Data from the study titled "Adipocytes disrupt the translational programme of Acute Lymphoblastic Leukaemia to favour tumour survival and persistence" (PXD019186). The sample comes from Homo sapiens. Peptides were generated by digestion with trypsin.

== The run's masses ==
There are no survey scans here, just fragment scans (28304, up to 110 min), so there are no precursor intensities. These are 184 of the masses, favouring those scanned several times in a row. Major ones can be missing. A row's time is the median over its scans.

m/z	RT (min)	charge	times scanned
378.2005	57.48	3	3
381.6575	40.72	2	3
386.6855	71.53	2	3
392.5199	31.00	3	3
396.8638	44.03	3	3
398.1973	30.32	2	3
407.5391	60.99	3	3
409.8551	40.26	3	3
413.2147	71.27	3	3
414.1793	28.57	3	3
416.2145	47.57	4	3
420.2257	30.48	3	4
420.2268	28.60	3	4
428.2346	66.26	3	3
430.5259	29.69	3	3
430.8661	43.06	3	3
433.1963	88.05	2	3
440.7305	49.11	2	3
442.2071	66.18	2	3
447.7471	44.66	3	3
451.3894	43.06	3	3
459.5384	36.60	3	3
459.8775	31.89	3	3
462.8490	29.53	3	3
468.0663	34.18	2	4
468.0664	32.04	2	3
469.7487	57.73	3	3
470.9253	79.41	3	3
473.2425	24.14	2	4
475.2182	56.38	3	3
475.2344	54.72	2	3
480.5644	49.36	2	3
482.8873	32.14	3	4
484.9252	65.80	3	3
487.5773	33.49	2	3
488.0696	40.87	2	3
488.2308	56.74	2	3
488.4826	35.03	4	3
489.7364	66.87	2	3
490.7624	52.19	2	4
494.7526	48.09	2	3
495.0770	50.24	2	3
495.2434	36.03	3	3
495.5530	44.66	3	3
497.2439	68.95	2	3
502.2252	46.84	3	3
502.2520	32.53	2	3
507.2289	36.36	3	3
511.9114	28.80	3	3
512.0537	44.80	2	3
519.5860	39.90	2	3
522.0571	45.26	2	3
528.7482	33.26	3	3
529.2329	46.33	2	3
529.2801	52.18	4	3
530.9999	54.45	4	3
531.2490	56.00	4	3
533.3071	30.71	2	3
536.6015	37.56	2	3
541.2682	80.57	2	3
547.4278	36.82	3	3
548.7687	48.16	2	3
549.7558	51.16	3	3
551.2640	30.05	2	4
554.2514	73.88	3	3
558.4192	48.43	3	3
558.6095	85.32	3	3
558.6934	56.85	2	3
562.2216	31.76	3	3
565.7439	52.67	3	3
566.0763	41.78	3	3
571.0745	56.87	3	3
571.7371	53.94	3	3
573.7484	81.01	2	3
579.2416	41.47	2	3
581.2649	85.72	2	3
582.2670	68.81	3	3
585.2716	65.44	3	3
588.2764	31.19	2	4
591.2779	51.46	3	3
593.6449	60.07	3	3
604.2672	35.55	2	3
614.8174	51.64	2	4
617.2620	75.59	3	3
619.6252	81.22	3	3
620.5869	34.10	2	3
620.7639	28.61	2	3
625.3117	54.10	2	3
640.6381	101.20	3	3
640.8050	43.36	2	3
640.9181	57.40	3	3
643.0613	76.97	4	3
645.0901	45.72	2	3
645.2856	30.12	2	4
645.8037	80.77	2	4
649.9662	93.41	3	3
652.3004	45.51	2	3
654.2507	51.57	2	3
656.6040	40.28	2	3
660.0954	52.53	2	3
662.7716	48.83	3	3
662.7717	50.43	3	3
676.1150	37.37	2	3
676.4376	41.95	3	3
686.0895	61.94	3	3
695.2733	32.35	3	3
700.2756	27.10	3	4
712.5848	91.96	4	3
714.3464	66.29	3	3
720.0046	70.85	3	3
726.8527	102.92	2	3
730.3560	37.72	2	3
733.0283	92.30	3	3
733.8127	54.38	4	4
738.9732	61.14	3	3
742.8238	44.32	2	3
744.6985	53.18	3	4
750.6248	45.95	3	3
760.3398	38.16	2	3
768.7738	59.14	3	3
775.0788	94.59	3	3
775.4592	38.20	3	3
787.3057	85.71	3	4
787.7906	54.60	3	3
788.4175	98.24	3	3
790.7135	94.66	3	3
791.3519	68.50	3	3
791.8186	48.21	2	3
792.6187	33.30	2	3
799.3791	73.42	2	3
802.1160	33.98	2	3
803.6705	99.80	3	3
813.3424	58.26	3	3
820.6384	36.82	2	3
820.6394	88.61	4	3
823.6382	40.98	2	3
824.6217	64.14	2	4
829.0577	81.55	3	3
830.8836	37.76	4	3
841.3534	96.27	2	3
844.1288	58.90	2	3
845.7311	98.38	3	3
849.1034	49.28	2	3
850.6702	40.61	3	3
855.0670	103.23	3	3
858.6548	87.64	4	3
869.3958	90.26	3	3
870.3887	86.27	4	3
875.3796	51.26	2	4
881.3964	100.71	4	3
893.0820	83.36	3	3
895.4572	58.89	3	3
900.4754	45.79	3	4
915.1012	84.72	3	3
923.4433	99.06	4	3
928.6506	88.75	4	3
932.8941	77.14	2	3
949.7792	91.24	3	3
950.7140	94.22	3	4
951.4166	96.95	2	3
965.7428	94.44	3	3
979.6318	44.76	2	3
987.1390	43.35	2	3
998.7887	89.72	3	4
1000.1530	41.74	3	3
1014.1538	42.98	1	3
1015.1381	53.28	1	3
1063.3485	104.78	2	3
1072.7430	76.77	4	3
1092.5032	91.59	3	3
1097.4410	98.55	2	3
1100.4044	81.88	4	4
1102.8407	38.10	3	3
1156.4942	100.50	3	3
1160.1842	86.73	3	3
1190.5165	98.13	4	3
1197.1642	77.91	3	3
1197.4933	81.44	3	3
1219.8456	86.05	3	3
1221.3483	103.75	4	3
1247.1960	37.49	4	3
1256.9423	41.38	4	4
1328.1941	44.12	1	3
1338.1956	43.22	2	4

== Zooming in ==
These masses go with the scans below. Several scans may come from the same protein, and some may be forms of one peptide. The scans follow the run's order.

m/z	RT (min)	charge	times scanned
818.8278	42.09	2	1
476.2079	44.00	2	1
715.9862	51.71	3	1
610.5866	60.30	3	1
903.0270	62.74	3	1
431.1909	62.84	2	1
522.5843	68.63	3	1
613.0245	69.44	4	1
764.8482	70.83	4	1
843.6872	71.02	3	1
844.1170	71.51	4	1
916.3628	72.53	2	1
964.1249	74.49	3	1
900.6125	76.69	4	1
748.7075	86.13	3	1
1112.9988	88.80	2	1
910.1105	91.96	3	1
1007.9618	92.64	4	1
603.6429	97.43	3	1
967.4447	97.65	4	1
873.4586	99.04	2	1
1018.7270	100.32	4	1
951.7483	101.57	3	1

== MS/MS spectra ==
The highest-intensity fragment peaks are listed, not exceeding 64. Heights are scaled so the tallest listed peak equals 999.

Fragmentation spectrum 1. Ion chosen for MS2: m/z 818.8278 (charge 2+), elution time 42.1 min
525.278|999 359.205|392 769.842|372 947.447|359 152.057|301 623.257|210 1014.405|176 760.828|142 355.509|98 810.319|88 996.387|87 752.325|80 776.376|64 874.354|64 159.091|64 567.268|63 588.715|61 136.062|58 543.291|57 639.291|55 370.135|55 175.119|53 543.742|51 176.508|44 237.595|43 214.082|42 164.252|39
Peptide candidates:
1) SSSGSWGNGGHPS(+79.97)PSR, fairly high, 90%
From: Transcription factor 4 (TCF4, P15884)
Peak assignments: 175.119 [y1] | 359.205 [y3] | 623.257 [y5] | 874.354 [y8] | 1014.405 [b11] | 525.278 [y5-H3PO4] | 776.376 [y8-H3PO4] | 947.447 [y10-H3PO4] | 567.268 [y11-H3PO4^2] | 639.291 [y13-H3PO4^2] | 996.387 [b11-H2O] | 769.842 [parent-H3PO4^2] | 810.319 [parent-NH3^2] | 159.091 [W immonium]

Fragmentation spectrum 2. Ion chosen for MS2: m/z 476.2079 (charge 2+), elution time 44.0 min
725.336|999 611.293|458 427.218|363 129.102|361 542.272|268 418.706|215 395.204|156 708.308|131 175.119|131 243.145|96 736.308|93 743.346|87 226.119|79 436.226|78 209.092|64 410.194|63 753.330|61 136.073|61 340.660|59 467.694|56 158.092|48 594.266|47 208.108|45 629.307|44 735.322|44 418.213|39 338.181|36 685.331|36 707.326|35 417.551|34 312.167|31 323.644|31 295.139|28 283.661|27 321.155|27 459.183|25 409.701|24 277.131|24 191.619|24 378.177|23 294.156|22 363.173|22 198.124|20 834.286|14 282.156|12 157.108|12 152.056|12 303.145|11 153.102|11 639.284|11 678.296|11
Peptide candidates:
1) KNS(+79.97)FGYR, high, 99%
From: La-related protein 4B (LARP4B, Q92615)
Peak assignments: 175.119 [y1] | 338.181 [y2] | 395.204 [y3] | 542.272 [y4] | 243.145 [b2] | 157.108 [y1-H2O] | 158.092 [y1-NH3] | 321.155 [y2-NH3] | 378.177 [y3-NH3] | 611.293 [y5-H3PO4] | 725.336 [y6-H3PO4] | 363.173 [y6-H3PO4^2] | 226.119 [b2-NH3] | 312.167 [b3-H3PO4] | 427.218 [parent-H3PO4^2] | 467.694 [parent-NH3^2] | 136.073 [Y immonium]

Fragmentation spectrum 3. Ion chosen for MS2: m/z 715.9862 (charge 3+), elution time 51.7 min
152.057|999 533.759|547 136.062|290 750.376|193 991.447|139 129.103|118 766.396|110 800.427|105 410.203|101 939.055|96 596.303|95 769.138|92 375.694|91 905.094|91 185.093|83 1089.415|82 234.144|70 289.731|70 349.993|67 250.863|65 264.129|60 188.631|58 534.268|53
Peptide candidates:
1) KASLQSGQEGAGDS(+79.97)PGSQFSK, fairly high, 90%
From: Forkhead box protein O1 (FOXO1, Q12778)
Peak assignments: 234.144 [y2] | 596.303 [y5] | 750.376 [y7] | 375.694 [y7^2] | 1089.415 [y10] | 800.427 [b8] | 129.103 [y1-H2O] | 410.203 [y8-H3PO4^2] | 991.447 [y10-H3PO4]

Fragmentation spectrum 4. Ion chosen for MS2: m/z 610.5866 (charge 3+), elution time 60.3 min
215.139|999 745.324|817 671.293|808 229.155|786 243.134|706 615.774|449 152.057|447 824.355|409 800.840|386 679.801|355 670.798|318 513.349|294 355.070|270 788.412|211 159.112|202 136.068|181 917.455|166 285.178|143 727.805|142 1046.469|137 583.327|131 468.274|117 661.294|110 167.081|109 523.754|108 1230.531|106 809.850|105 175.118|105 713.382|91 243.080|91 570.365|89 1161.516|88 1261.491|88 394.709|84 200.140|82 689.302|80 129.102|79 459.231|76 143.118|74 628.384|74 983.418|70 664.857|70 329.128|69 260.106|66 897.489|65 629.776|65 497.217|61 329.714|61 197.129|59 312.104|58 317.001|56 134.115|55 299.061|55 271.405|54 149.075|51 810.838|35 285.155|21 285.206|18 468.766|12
Peptide candidates:
1) LEMQS(+79.97)DEEC(+57.02)DRKPL, high, 99%
From: Zinc finger protein Helios (IKZF2, Q9UKS7)
Peak assignments: 229.155 [y2] | 513.349 [y4] | 628.384 [y5] | 788.412 [y6] | 394.709 [y6^2] | 917.455 [y7] | 459.231 [y7^2] | 523.754 [y8^2] | 1161.516 [y9] | 243.134 [b2] | 1230.531 [y10-H3PO4] | 615.774 [y10-H3PO4^2] | 679.801 [y11-H3PO4^2] | 745.324 [y12-H3PO4^2] | 809.850 [y13-H3PO4^2] | 800.840 [b13-H3PO4^2] | 215.139 [a2] | 260.106 [int. MQ] | 285.206 [int. RK]

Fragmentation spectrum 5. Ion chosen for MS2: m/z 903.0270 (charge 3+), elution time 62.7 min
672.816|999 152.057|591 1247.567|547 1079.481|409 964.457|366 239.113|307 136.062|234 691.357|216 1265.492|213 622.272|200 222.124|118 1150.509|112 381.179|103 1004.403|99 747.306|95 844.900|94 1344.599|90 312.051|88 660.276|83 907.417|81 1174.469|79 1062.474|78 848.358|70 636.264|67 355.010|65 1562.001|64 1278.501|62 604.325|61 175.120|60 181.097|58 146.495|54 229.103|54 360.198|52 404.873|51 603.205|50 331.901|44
Peptide candidates:
1) SGTNHYSTS(+79.97)SC(+57.02)TPPAN(+0.98)GTDSIMANR, fairly high, 90%
From: Transcription factor 4 (TCF4, P15884)
Peak assignments: 175.120 [y1] | 360.198 [y3] | 604.325 [y5] | 691.357 [y6] | 907.417 [y8] | 964.457 [y9] | 1079.481 [y10] | 1150.509 [y11] | 1247.567 [y12] | 672.816 [y13^2] | 1174.469 [y21^2] | 660.276 [b6] | 747.306 [b7] | 848.358 [b8] | 1004.403 [b10-H3PO4] | 1265.492 [b12-H3PO4] | 381.179 [int. PPAN(+0.98)]

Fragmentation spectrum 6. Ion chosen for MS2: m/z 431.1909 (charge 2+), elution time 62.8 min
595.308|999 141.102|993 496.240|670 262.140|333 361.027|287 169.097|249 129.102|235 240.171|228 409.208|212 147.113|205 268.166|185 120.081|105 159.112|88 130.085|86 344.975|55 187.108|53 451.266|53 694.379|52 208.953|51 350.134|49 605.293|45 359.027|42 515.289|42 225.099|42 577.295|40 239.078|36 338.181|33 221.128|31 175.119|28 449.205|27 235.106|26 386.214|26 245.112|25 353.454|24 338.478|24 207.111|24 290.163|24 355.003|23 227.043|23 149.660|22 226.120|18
Peptide candidates:
1) S(+79.97)VVSFDK, high, 99%
From: Scaffold attachment factor B1 (SAFB, Q15424)
Peak assignments: 147.113 [y1] | 262.140 [y2] | 409.208 [y3] | 496.240 [y4] | 595.308 [y5] | 694.379 [y6] | 129.102 [y1-H2O] | 130.085 [y1-NH3] | 245.112 [y2-NH3] | 577.295 [y5-H2O] | 169.097 [b2-H3PO4] | 268.166 [b3-H3PO4] | 239.078 [a2] | 159.112 [int. VS-CO] | 187.108 [int. VS] | 207.111 [int. SF-CO] | 235.106 [int. SF] | 350.134 [int. SFD] | 449.205 [int. VSFD] | 120.081 [F immonium]

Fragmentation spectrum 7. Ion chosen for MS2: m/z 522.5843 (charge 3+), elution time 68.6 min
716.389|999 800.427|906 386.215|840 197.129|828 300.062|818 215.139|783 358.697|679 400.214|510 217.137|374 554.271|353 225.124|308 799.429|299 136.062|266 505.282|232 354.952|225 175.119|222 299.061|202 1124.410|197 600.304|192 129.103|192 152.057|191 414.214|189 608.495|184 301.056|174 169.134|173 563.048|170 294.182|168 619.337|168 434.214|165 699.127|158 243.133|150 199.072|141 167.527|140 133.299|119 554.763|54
Peptide candidates:
1) ELESPLT(+79.97)PGKVC(+57.02)R, high, 99%
From: Zinc finger protein 609 (ZNF609, O15014)
Peak assignments: 175.119 [y1] | 434.214 [y3] | 619.337 [y5] | 716.389 [y6] | 358.697 [y6^2] | 554.271 [y9^2] | 243.133 [b2] | 799.429 [y7-H3PO4] | 400.214 [y7-H3PO4^2] | 505.282 [y9-H3PO4^2] | 225.124 [b2-H2O] | 215.139 [a2]

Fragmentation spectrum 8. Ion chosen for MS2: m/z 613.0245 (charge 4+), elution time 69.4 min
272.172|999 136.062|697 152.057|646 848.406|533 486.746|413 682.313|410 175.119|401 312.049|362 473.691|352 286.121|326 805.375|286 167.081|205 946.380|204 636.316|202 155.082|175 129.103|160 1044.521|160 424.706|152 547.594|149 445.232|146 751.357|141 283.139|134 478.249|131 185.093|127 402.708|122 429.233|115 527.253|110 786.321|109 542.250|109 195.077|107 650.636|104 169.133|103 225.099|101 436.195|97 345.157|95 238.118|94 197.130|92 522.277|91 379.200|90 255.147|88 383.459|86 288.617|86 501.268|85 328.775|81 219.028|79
Peptide candidates:
1) MPGMSPANPSLHSPVPDASHS(+79.97)PR, fairly high, 85%
2) none of these, very low, 15%
From: Mediator of RNA polymerase II transcription subunit 14 (MED14, O60244)
Peak assignments: 175.119 [y1] | 272.172 [y2] | 288.617 [y4^2] | 946.380 [y8] | 473.691 [y8^2] | 286.121 [b3] | 786.321 [b8] | 255.147 [y2-NH3] | 478.249 [y4-H3PO4] | 636.316 [y6-H3PO4] | 751.357 [y7-H3PO4] | 848.406 [y8-H3PO4] | 424.706 [y8-H3PO4^2] | 1044.521 [y10-H3PO4] | 155.082 [int. PG] | 167.081 [int. SP-H2O] | 169.133 [int. PV-CO] | 185.093 [int. SP] | 197.130 [int. PV] | 225.099 [int. HS] | 283.139 [int. PAN]

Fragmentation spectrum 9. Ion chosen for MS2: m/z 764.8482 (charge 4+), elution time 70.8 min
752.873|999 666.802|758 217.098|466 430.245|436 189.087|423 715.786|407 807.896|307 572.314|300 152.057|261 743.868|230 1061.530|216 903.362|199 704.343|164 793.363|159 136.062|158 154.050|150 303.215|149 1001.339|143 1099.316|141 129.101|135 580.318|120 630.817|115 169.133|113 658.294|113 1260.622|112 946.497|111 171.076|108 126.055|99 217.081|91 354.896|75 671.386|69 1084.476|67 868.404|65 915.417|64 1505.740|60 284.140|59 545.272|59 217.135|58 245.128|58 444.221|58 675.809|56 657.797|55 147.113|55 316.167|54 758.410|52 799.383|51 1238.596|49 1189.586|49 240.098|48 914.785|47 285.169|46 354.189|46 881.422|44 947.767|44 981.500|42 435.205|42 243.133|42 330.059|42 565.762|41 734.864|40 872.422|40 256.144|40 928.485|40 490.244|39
Peptide candidates:
1) SEPVKEES(+79.97)SELEQPFAQDTSSVGPDRK, low, 55%
2) SEPVKEESS(+79.97)ELEQPFAQDTSSVGPDRK, low, 45%
These differ only in where the modification sits.
From: Scaffold attachment factor B1 (SAFB, Q15424) (or a close relative)
Peak assignments under the best match: 147.113 [y1] | 303.215 [y2] | 572.314 [y5] | 671.386 [y6] | 758.410 [y7] | 946.497 [y9] | 316.167 [y9^3] | 1061.530 [y10] | 1189.586 [y11] | 1260.622 [y12] | 630.817 [y12^2] | 704.343 [y13^2] | 752.873 [y14^2] | 881.422 [y16^2] | 217.081 [b2] | 799.383 [b7] | 129.101 [y1-H2O] | 928.485 [y9-H2O] | 743.868 [y14-H2O^2] | 807.896 [y15-H2O^2] | 872.422 [y16-H2O^2] | 868.404 [b8-H3PO4] | 1084.476 [b10-H3PO4] | 189.087 [a2] | 217.135 [int. PF-CO] | 243.133 [int. EL] | 245.128 [int. PF] | 444.221 [int. QPFA]

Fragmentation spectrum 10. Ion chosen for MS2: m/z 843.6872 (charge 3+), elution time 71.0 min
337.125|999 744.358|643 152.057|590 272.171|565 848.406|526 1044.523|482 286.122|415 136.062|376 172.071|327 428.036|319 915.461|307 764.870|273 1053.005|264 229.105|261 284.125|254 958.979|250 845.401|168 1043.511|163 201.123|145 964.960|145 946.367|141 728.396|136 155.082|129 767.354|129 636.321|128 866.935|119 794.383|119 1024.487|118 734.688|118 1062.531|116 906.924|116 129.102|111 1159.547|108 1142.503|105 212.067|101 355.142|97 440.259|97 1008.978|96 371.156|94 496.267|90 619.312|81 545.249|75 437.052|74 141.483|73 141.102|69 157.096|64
Peptide candidates:
1) MPGMSPANPSLHS(+79.97)PVPDASHS(+79.97)PR, very low, 35%
2) MPGMSPANPSLHS(+79.97)PVPDAS(+79.97)HSPR, very low, 10%
3) MPGMSPANPS(+79.97)LHSPVPDASHS(+79.97)PR, very low, 5%
4) none of these, low, 50%
These differ only in where the modification sits.
From: Mediator of RNA polymerase II transcription subunit 14 (MED14, O60244), if the peptide is right
Peak assignments under the best match: 272.171 [y2] | 946.367 [y8] | 1142.503 [y10] | 286.122 [b3] | 636.321 [y6-H3PO4] | 848.406 [y8-H3PO4] | 1044.523 [y10-H3PO4] | 284.125 [int. PDA] | 371.156 [int. PDAS]

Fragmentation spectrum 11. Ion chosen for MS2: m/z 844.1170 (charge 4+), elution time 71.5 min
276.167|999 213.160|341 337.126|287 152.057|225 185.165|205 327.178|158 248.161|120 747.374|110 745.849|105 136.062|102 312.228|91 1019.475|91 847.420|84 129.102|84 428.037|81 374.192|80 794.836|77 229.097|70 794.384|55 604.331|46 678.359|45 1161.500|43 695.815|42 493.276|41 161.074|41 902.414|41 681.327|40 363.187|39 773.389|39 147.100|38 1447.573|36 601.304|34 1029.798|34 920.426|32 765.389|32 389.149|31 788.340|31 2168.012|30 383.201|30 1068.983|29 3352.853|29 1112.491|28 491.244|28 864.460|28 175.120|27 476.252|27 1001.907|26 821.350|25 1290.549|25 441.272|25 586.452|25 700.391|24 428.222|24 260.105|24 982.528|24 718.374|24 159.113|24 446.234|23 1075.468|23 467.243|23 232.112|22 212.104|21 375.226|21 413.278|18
Peptide candidates:
1) GMPPGLQGQSVSSGSSEIKS(+79.97)DDEGDENLQDTK at M+1, medium, 80%
2) none of these, very low, 20%
From: Transcription factor 4 (TCF4, P15884), if the peptide is right
Peak assignments: 248.161 [y2] | 363.187 [y3] | 491.244 [y4] | 604.331 [y5] | 718.374 [y6] | 847.420 [y7] | 1019.475 [y9] | 1001.907 [y17^2] | 1029.798 [y29^3] | 681.327 [b7] | 129.102 [y1-H2O] | 1447.573 [y13-H3PO4] | 788.340 [y14-H3PO4^2] | 1161.500 [y22-H3PO4^2] | 161.074 [a2]

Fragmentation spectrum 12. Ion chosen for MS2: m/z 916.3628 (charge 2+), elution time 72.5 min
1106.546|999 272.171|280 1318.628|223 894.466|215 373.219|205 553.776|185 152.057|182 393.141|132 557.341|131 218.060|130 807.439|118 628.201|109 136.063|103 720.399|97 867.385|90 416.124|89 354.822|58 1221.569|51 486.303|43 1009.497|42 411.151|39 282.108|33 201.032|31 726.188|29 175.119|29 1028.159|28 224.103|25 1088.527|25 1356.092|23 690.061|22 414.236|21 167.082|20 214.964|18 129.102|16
Peptide candidates:
1) GC(+57.02)ES(+79.97)PDPDSSYALTPR, high, 99%
From: Isoform 5 of Myocyte-specific enhancer factor 2C (MEF2C, Q06413-5)
Peak assignments: 175.119 [y1] | 272.171 [y2] | 373.219 [y3] | 486.303 [y4] | 557.341 [y5] | 720.399 [y6] | 807.439 [y7] | 894.466 [y8] | 1009.497 [y9] | 1106.546 [y10] | 553.776 [y10^2] | 1221.569 [y11] | 1318.628 [y12] | 218.060 [b2] | 1088.527 [y10-H2O] | 416.124 [b4-H3PO4] | 628.201 [b6-H3PO4]

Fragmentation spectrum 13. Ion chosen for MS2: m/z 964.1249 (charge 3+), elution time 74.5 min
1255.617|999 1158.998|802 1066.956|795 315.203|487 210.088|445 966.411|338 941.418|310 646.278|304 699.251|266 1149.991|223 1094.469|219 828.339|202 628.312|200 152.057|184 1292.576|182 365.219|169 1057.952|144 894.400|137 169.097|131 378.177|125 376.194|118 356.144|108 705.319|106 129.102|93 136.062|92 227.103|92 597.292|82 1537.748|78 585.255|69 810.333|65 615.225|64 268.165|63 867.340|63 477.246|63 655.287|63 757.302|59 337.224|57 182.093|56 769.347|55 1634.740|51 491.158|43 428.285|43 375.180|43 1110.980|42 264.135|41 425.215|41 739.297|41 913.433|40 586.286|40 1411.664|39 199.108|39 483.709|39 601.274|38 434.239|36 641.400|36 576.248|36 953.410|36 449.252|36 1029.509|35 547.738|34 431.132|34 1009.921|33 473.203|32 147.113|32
Peptide candidates:
1) HAPS(+79.97)PEPAVQGTGVAGVPEESGDAAAIPAK, fairly high, 90%
From: Uracil-DNA glycosylase (UNG, P13051)
Peak assignments: 147.113 [y1] | 315.203 [y3] | 428.285 [y4] | 641.400 [y7] | 1255.617 [y13] | 628.312 [y13^2] | 699.251 [b6] | 867.340 [b8] | 966.411 [b9] | 483.709 [b9^2] | 1094.469 [b10] | 547.738 [b10^2] | 576.248 [b11^2] | 655.287 [b13^2] | 129.102 [y1-H2O] | 375.180 [b4-H3PO4] | 601.274 [b6-H3PO4] | 646.278 [b13-H2O^2] | 268.165 [int. PAV] | 356.144 [int. PEE] | 491.158 [int. PS(+79.97)PE] | 615.225 [int. PEESGD]

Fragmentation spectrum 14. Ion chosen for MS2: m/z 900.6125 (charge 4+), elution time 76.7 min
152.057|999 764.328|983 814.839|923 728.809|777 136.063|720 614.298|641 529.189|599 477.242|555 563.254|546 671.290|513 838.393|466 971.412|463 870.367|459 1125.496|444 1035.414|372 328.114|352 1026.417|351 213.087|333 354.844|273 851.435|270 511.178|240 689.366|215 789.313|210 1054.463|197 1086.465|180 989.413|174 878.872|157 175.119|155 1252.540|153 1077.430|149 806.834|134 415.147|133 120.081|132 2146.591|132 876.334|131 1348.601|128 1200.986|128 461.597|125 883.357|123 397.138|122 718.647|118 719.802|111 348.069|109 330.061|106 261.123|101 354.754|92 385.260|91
Peptide candidates:
1) DPDSNPYSLLDNTES(+79.97)DQTADTDASESHHSTNR, fairly high, 90%
2) DPDSNPYSLLDNT(+79.97)ESDQTADTDASESHHSTNR, very low, 10%
These differ only in where the modification sits.
From: RNA-binding protein FXR1 (FXR1, P51114)
Peak assignments under the best match: 175.119 [y1] | 477.242 [y4] | 614.298 [y5] | 838.393 [y7] | 1054.463 [y9] | 1125.496 [y10] | 563.254 [y10^2] | 671.290 [y12^2] | 728.809 [y13^2] | 764.328 [y14^2] | 814.839 [y15^2] | 878.872 [y16^2] | 213.087 [b2] | 328.114 [b3] | 415.147 [b4] | 529.189 [b5] | 789.313 [b7] | 876.334 [b8] | 989.413 [b9] | 719.802 [y13-H2O^2] | 870.367 [y16-NH3^2] | 1035.414 [y19-H3PO4^2] | 397.138 [b4-H2O] | 511.178 [b5-H2O] | 971.412 [b9-H2O] | 261.123 [int. PY]

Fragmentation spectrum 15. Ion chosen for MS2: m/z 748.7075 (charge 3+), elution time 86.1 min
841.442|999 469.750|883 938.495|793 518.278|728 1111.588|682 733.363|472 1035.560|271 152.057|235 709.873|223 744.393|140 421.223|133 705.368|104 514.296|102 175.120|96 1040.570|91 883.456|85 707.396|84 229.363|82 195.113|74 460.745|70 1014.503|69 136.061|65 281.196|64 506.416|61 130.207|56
Peptide candidates:
1) AS(+79.97)LENVHPPIAPPPTEIPER, fairly high, 90%
From: E3 ubiquitin-protein ligase Hakai (CBLL1, Q75N03)
Peak assignments: 175.120 [y1] | 514.296 [y4] | 744.393 [y6] | 841.442 [y7] | 421.223 [y7^2] | 938.495 [y8] | 469.750 [y8^2] | 1035.560 [y9] | 518.278 [y9^2] | 707.396 [y13^2] | 460.745 [y8-H2O^2] | 733.363 [b7-H3PO4] | 1040.570 [b10-H3PO4] | 1111.588 [b11-H3PO4] | 195.113 [int. PP]

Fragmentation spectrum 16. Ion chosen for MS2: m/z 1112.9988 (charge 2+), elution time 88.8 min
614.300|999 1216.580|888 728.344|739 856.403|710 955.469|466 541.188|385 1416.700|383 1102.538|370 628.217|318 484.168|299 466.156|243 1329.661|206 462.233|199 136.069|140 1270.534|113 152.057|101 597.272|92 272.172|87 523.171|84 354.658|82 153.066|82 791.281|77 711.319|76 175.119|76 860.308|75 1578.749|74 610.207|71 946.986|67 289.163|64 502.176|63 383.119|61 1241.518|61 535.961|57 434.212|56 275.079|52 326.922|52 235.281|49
Peptide candidates:
1) (-17.03)-QDSSTGSYSINFVQNPNNNR, high, 99%
From: Tetratricopeptide repeat protein 1 (TTC1, Q99614)
Peak assignments: 175.119 [y1] | 289.163 [y2] | 614.300 [y5] | 728.344 [y6] | 856.403 [y7] | 955.469 [y8] | 1102.538 [y9] | 1216.580 [y10] | 1329.661 [y11] | 1416.700 [y12] | 502.176 [b5] | 1270.534 [b12] | 597.272 [y5-NH3] | 711.319 [y6-NH3] | 383.119 [b4-H2O] | 484.168 [b5-H2O] | 541.188 [b6-H2O] | 628.217 [b7-H2O] | 791.281 [b8-H2O] | 462.233 [int. SINF]

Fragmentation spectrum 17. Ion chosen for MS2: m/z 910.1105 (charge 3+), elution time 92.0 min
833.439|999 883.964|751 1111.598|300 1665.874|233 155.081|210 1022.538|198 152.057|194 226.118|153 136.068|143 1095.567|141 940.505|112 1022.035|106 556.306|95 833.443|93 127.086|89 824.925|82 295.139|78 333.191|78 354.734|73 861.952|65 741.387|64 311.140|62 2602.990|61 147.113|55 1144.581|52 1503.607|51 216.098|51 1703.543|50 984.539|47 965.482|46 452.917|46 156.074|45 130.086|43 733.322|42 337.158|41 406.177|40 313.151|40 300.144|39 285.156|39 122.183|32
Peptide candidates:
1) YFVFYLLLLSAFTS(+79.97)QTVS(+79.97)GQRK, very low, 10%
2) YFVFYLLLLS(+79.97)AFTSQTVS(+79.97)GQRK, very low, 10%
3) YFVFYLLLLSAFTSQT(+79.97)VS(+79.97)GQRK, very low, 5%
4) YFVFYLLLLSAFT(+79.97)SQTVS(+79.97)GQRK, very low, 5%
5) none of these, medium, 70%
These differ only in where the modification sits.
From: Collagen alpha-1(XXVIII) chain (COL28A1, Q2UY09), if the peptide is right
Peak assignments under the best match: 147.113 [y1] | 311.140 [b2] | 833.439 [b6] | 130.086 [y1-NH3]

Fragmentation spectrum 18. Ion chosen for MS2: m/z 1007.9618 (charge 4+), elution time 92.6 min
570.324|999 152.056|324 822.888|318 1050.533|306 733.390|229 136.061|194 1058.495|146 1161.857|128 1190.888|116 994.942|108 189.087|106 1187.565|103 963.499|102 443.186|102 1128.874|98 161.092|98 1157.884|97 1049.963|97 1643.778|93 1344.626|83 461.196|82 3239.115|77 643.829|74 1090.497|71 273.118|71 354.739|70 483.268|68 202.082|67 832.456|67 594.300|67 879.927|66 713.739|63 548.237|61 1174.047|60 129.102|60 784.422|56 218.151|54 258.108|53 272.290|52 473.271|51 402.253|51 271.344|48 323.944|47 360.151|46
Peptide candidates:
1) TSSNASTISGRLS(+79.97)PIMTEQDDLGEGDVHSMVYPPSAAK, low, 60%
2) TSSNASTIS(+79.97)GRLSPIMTEQDDLGEGDVHSMVYPPSAAK, very low, 10%
3) TSSNAST(+79.97)ISGRLSPIMTEQDDLGEGDVHSMVYPPSAAK, very low, 5%
4) TSSNASTISGRLSPIMT(+79.97)EQDDLGEGDVHSMVYPPSAAK, very low, 5%
5) none of these, very low, 20%
These differ only in where the modification sits.
From: Forkhead box protein O1 (FOXO1, Q12778)
Peak assignments under the best match: 218.151 [y2] | 473.271 [y5] | 570.324 [y6] | 733.390 [y7] | 832.456 [y8] | 963.499 [y9] | 1050.533 [y10] | 1187.565 [y11] | 594.300 [y11^2] | 643.829 [y12^2] | 822.888 [y16^2] | 1058.495 [y20^2] | 189.087 [b2] | 461.196 [b5] | 548.237 [b6] | 129.102 [y1-H2O] | 1049.963 [y20-NH3^2] | 258.108 [b3-H2O] | 443.186 [b5-H2O] | 161.092 [a2] | 202.082 [int. SN] | 273.118 [int. SNA] | 360.151 [int. SSNA]

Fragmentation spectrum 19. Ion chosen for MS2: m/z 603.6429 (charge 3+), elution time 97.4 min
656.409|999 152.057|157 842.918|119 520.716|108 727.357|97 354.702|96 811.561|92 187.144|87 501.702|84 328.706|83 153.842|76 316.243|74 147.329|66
Peptide candidates:
1) TLSADAS(+79.97)VNTLPVVVSR, very low, 20%
2) TLS(+79.97)ADASVNTLPVVVSR, very low, 20%
3) T(+79.97)LSADASVNTLPVVVSR, very low, 15%
4) TLSADASVNT(+79.97)LPVVVSR, very low, 5%
5) none of these, low, 40%
These differ only in where the modification sits.
From: La-related protein 4B (LARP4B, Q92615), if the peptide is right
Peak assignments under the best match: 656.409 [y6] | 328.706 [y6^2] | 727.357 [b8-H3PO4] | 187.144 [a2]

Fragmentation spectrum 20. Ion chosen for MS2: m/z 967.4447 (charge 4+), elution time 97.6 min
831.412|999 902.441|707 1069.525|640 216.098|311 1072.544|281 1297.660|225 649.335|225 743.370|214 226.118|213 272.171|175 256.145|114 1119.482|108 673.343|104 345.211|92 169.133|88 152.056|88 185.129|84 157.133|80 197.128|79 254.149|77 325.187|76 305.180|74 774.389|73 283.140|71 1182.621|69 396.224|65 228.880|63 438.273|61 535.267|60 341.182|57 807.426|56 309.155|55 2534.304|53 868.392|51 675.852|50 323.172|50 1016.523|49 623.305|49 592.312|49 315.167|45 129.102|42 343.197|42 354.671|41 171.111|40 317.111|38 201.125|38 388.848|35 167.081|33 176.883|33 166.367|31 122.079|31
Peptide candidates: not identified

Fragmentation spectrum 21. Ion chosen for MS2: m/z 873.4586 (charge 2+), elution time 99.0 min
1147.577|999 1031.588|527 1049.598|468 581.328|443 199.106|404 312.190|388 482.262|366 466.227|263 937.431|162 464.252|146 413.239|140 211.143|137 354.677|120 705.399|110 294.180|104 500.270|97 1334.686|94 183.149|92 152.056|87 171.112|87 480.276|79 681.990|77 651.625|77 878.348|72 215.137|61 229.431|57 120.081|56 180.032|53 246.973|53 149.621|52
Peptide candidates:
1) TPITSVPLGPLASS(+79.97)PTK, low, 45%
2) TPITSVPLGPLASSPT(+79.97)K, very low, 20%
3) TPITSVPLGPLAS(+79.97)SPTK, very low, 20%
These differ only in where the modification sits.
From: Zinc finger homeobox protein 3 (ZFHX3, Q15911)
Peak assignments under the best match: 937.431 [y9] | 1147.577 [y11] | 199.106 [b2] | 312.190 [b3] | 413.239 [b4] | 500.270 [b5] | 1049.598 [y11-H3PO4] | 294.180 [b3-H2O] | 482.262 [b5-H2O] | 581.328 [b6-H2O] | 171.112 [a2] | 183.149 [int. PI-CO] | 211.143 [int. PI] | 215.137 [int. IT]

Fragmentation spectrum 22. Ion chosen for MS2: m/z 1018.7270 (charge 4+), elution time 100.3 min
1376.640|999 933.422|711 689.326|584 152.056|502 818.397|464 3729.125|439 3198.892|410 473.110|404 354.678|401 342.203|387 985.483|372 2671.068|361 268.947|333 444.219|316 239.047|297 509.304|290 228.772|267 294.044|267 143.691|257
Peptide candidates:
1) ILDILGETC(+57.02)KS(+79.97)EPVKEESSELEQPFAQDTSSVGPDR at M+1, very low, 20%
2) ILDILGETC(+57.02)KSEPVKEES(+79.97)SELEQPFAQDTSSVGPDR at M+1, very low, 15%
3) ILDILGETC(+57.02)KSEPVKEESS(+79.97)ELEQPFAQDTSSVGPDR at M+1, very low, 15%
4) ILDILGET(+79.97)C(+57.02)KSEPVKEESSELEQPFAQDTSSVGPDR at M+1, very low, 10%
5) none of these, low, 40%
These differ only in where the modification sits.
From: Scaffold attachment factor B1 (SAFB, Q15424) (or a close relative), if the peptide is right
Peak assignments under the best match: 444.219 [y4] | 818.397 [y8] | 933.422 [y9] | 1376.640 [y13] | 342.203 [b3]

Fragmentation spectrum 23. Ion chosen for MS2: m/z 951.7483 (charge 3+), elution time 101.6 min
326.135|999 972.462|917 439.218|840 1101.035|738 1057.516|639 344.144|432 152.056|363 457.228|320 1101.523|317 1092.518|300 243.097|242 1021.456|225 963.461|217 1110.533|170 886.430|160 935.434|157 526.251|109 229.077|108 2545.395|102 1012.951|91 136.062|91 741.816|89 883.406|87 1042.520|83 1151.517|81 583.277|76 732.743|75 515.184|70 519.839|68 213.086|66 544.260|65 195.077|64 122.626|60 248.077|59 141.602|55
Peptide candidates:
1) (+42.01)-AETLSGLGDSGAAGAAALSSAS(+79.97)S(+79.97)ETGTRR, very low, 5%
2) (+42.01)-AETLSGLGDSGAAGAAALSS(+79.97)ASS(+79.97)ETGTRR, very low, 5%
3) (+42.01)-AETLSGLGDSGAAGAAALSS(+79.97)AS(+79.97)SETGTRR, very low, 5%
4) (+42.01)-AETLSGLGDSGAAGAAALS(+79.97)SAS(+79.97)SETGTRR, very low, 5%
5) none of these, medium, 80%
These differ only in where the modification sits.
From: Scaffold attachment factor B1 (SAFB, Q15424), if the peptide is right
Peak assignments under the best match: 243.097 [b2] | 344.144 [b3] | 457.228 [b4] | 544.260 [b5] | 935.434 [y20-H3PO4^2] | 1021.456 [y22-H3PO4^2] | 326.135 [b3-H2O] | 439.218 [b4-H2O] | 526.251 [b5-H2O] | 583.277 [b6-H2O]

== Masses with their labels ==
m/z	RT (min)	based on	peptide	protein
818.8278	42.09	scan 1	SSSGSWGNGGHPS(+79.97)PSR	TCF4
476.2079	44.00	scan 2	KNS(+79.97)FGYR	LARP4B
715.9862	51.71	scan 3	KASLQSGQEGAGDS(+79.97)PGSQFSK	FOXO1
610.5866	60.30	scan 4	LEMQS(+79.97)DEEC(+57.02)DRKPL	IKZF2
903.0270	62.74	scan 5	SGTNHYSTS(+79.97)SC(+57.02)TPPAN(+0.98)GTDSIMANR	TCF4
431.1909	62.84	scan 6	S(+79.97)VVSFDK	SAFB
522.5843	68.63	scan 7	ELESPLT(+79.97)PGKVC(+57.02)R	ZNF609
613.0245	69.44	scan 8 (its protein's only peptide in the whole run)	MPGMSPANPSLHSPVPDASHS(+79.97)PR	MED14 (rests on one peptide)
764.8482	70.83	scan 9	SEPVKEES(+79.97)SELEQPFAQDTSSVGPDRK (site uncertain)	SAFB (or a close relative)
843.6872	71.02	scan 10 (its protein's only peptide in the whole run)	MPGMSPANPSLHS(+79.97)PVPDASHS(+79.97)PR (only a guess)	MED14, if the peptide is right (rests on one peptide)
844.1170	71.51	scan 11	GMPPGLQGQSVSSGSSEIKS(+79.97)DDEGDENLQDTK at M+1 (uncertain)	TCF4, if the peptide is right
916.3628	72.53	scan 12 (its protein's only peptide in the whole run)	GC(+57.02)ES(+79.97)PDPDSSYALTPR	MEF2C (rests on one peptide)
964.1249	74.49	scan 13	HAPS(+79.97)PEPAVQGTGVAGVPEESGDAAAIPAK	UNG
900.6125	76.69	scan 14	DPDSNPYSLLDNTES(+79.97)DQTADTDASESHHSTNR (site uncertain)	FXR1
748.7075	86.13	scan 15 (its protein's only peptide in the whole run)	AS(+79.97)LENVHPPIAPPPTEIPER	CBLL1 (rests on one peptide)
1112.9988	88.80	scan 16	(-17.03)-QDSSTGSYSINFVQNPNNNR	TTC1
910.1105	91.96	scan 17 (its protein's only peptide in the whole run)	YFVFYLLLLSAFTS(+79.97)QTVS(+79.97)GQRK (only a guess)	COL28A1, if the peptide is right (rests on one peptide)
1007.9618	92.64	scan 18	TSSNASTISGRLS(+79.97)PIMTEQDDLGEGDVHSMVYPPSAAK (site uncertain)	FOXO1
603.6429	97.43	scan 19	TLSADAS(+79.97)VNTLPVVVSR (only a guess)	LARP4B, if the peptide is right
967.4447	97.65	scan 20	unknown	-
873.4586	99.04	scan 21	TPITSVPLGPLASS(+79.97)PTK (site uncertain)	ZFHX3
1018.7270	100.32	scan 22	ILDILGETC(+57.02)KS(+79.97)EPVKEESSELEQPFAQDTSSVGPDR at M+1 (only a guess)	SAFB (or a close relative), if the peptide is right
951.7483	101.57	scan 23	(+42.01)-AETLSGLGDSGAAGAAALSSAS(+79.97)S(+79.97)ETGTRR (only a guess)	SAFB, if the peptide is right

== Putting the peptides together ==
- Scans 1 and 5: 2 peptides of Transcription factor 4 (TCF4, P15884). These scans cover residues 54-69 and 286-310 of its 667 residues. Scan 11 may belong here too.
- Scans 3 and 18: 2 peptides of Forkhead box protein O1 (FOXO1, Q12778). These scans cover residues 274-294 and 317-354 of its 655 residues.
- Scans 6 and 9: 2 peptides of Scaffold attachment factor B1 (SAFB, Q15424). These scans cover residues 227-253 and 601-607 of its 915 residues. 1 of the peptides could also come from a close relative. Scans 22 and 23 may belong here too.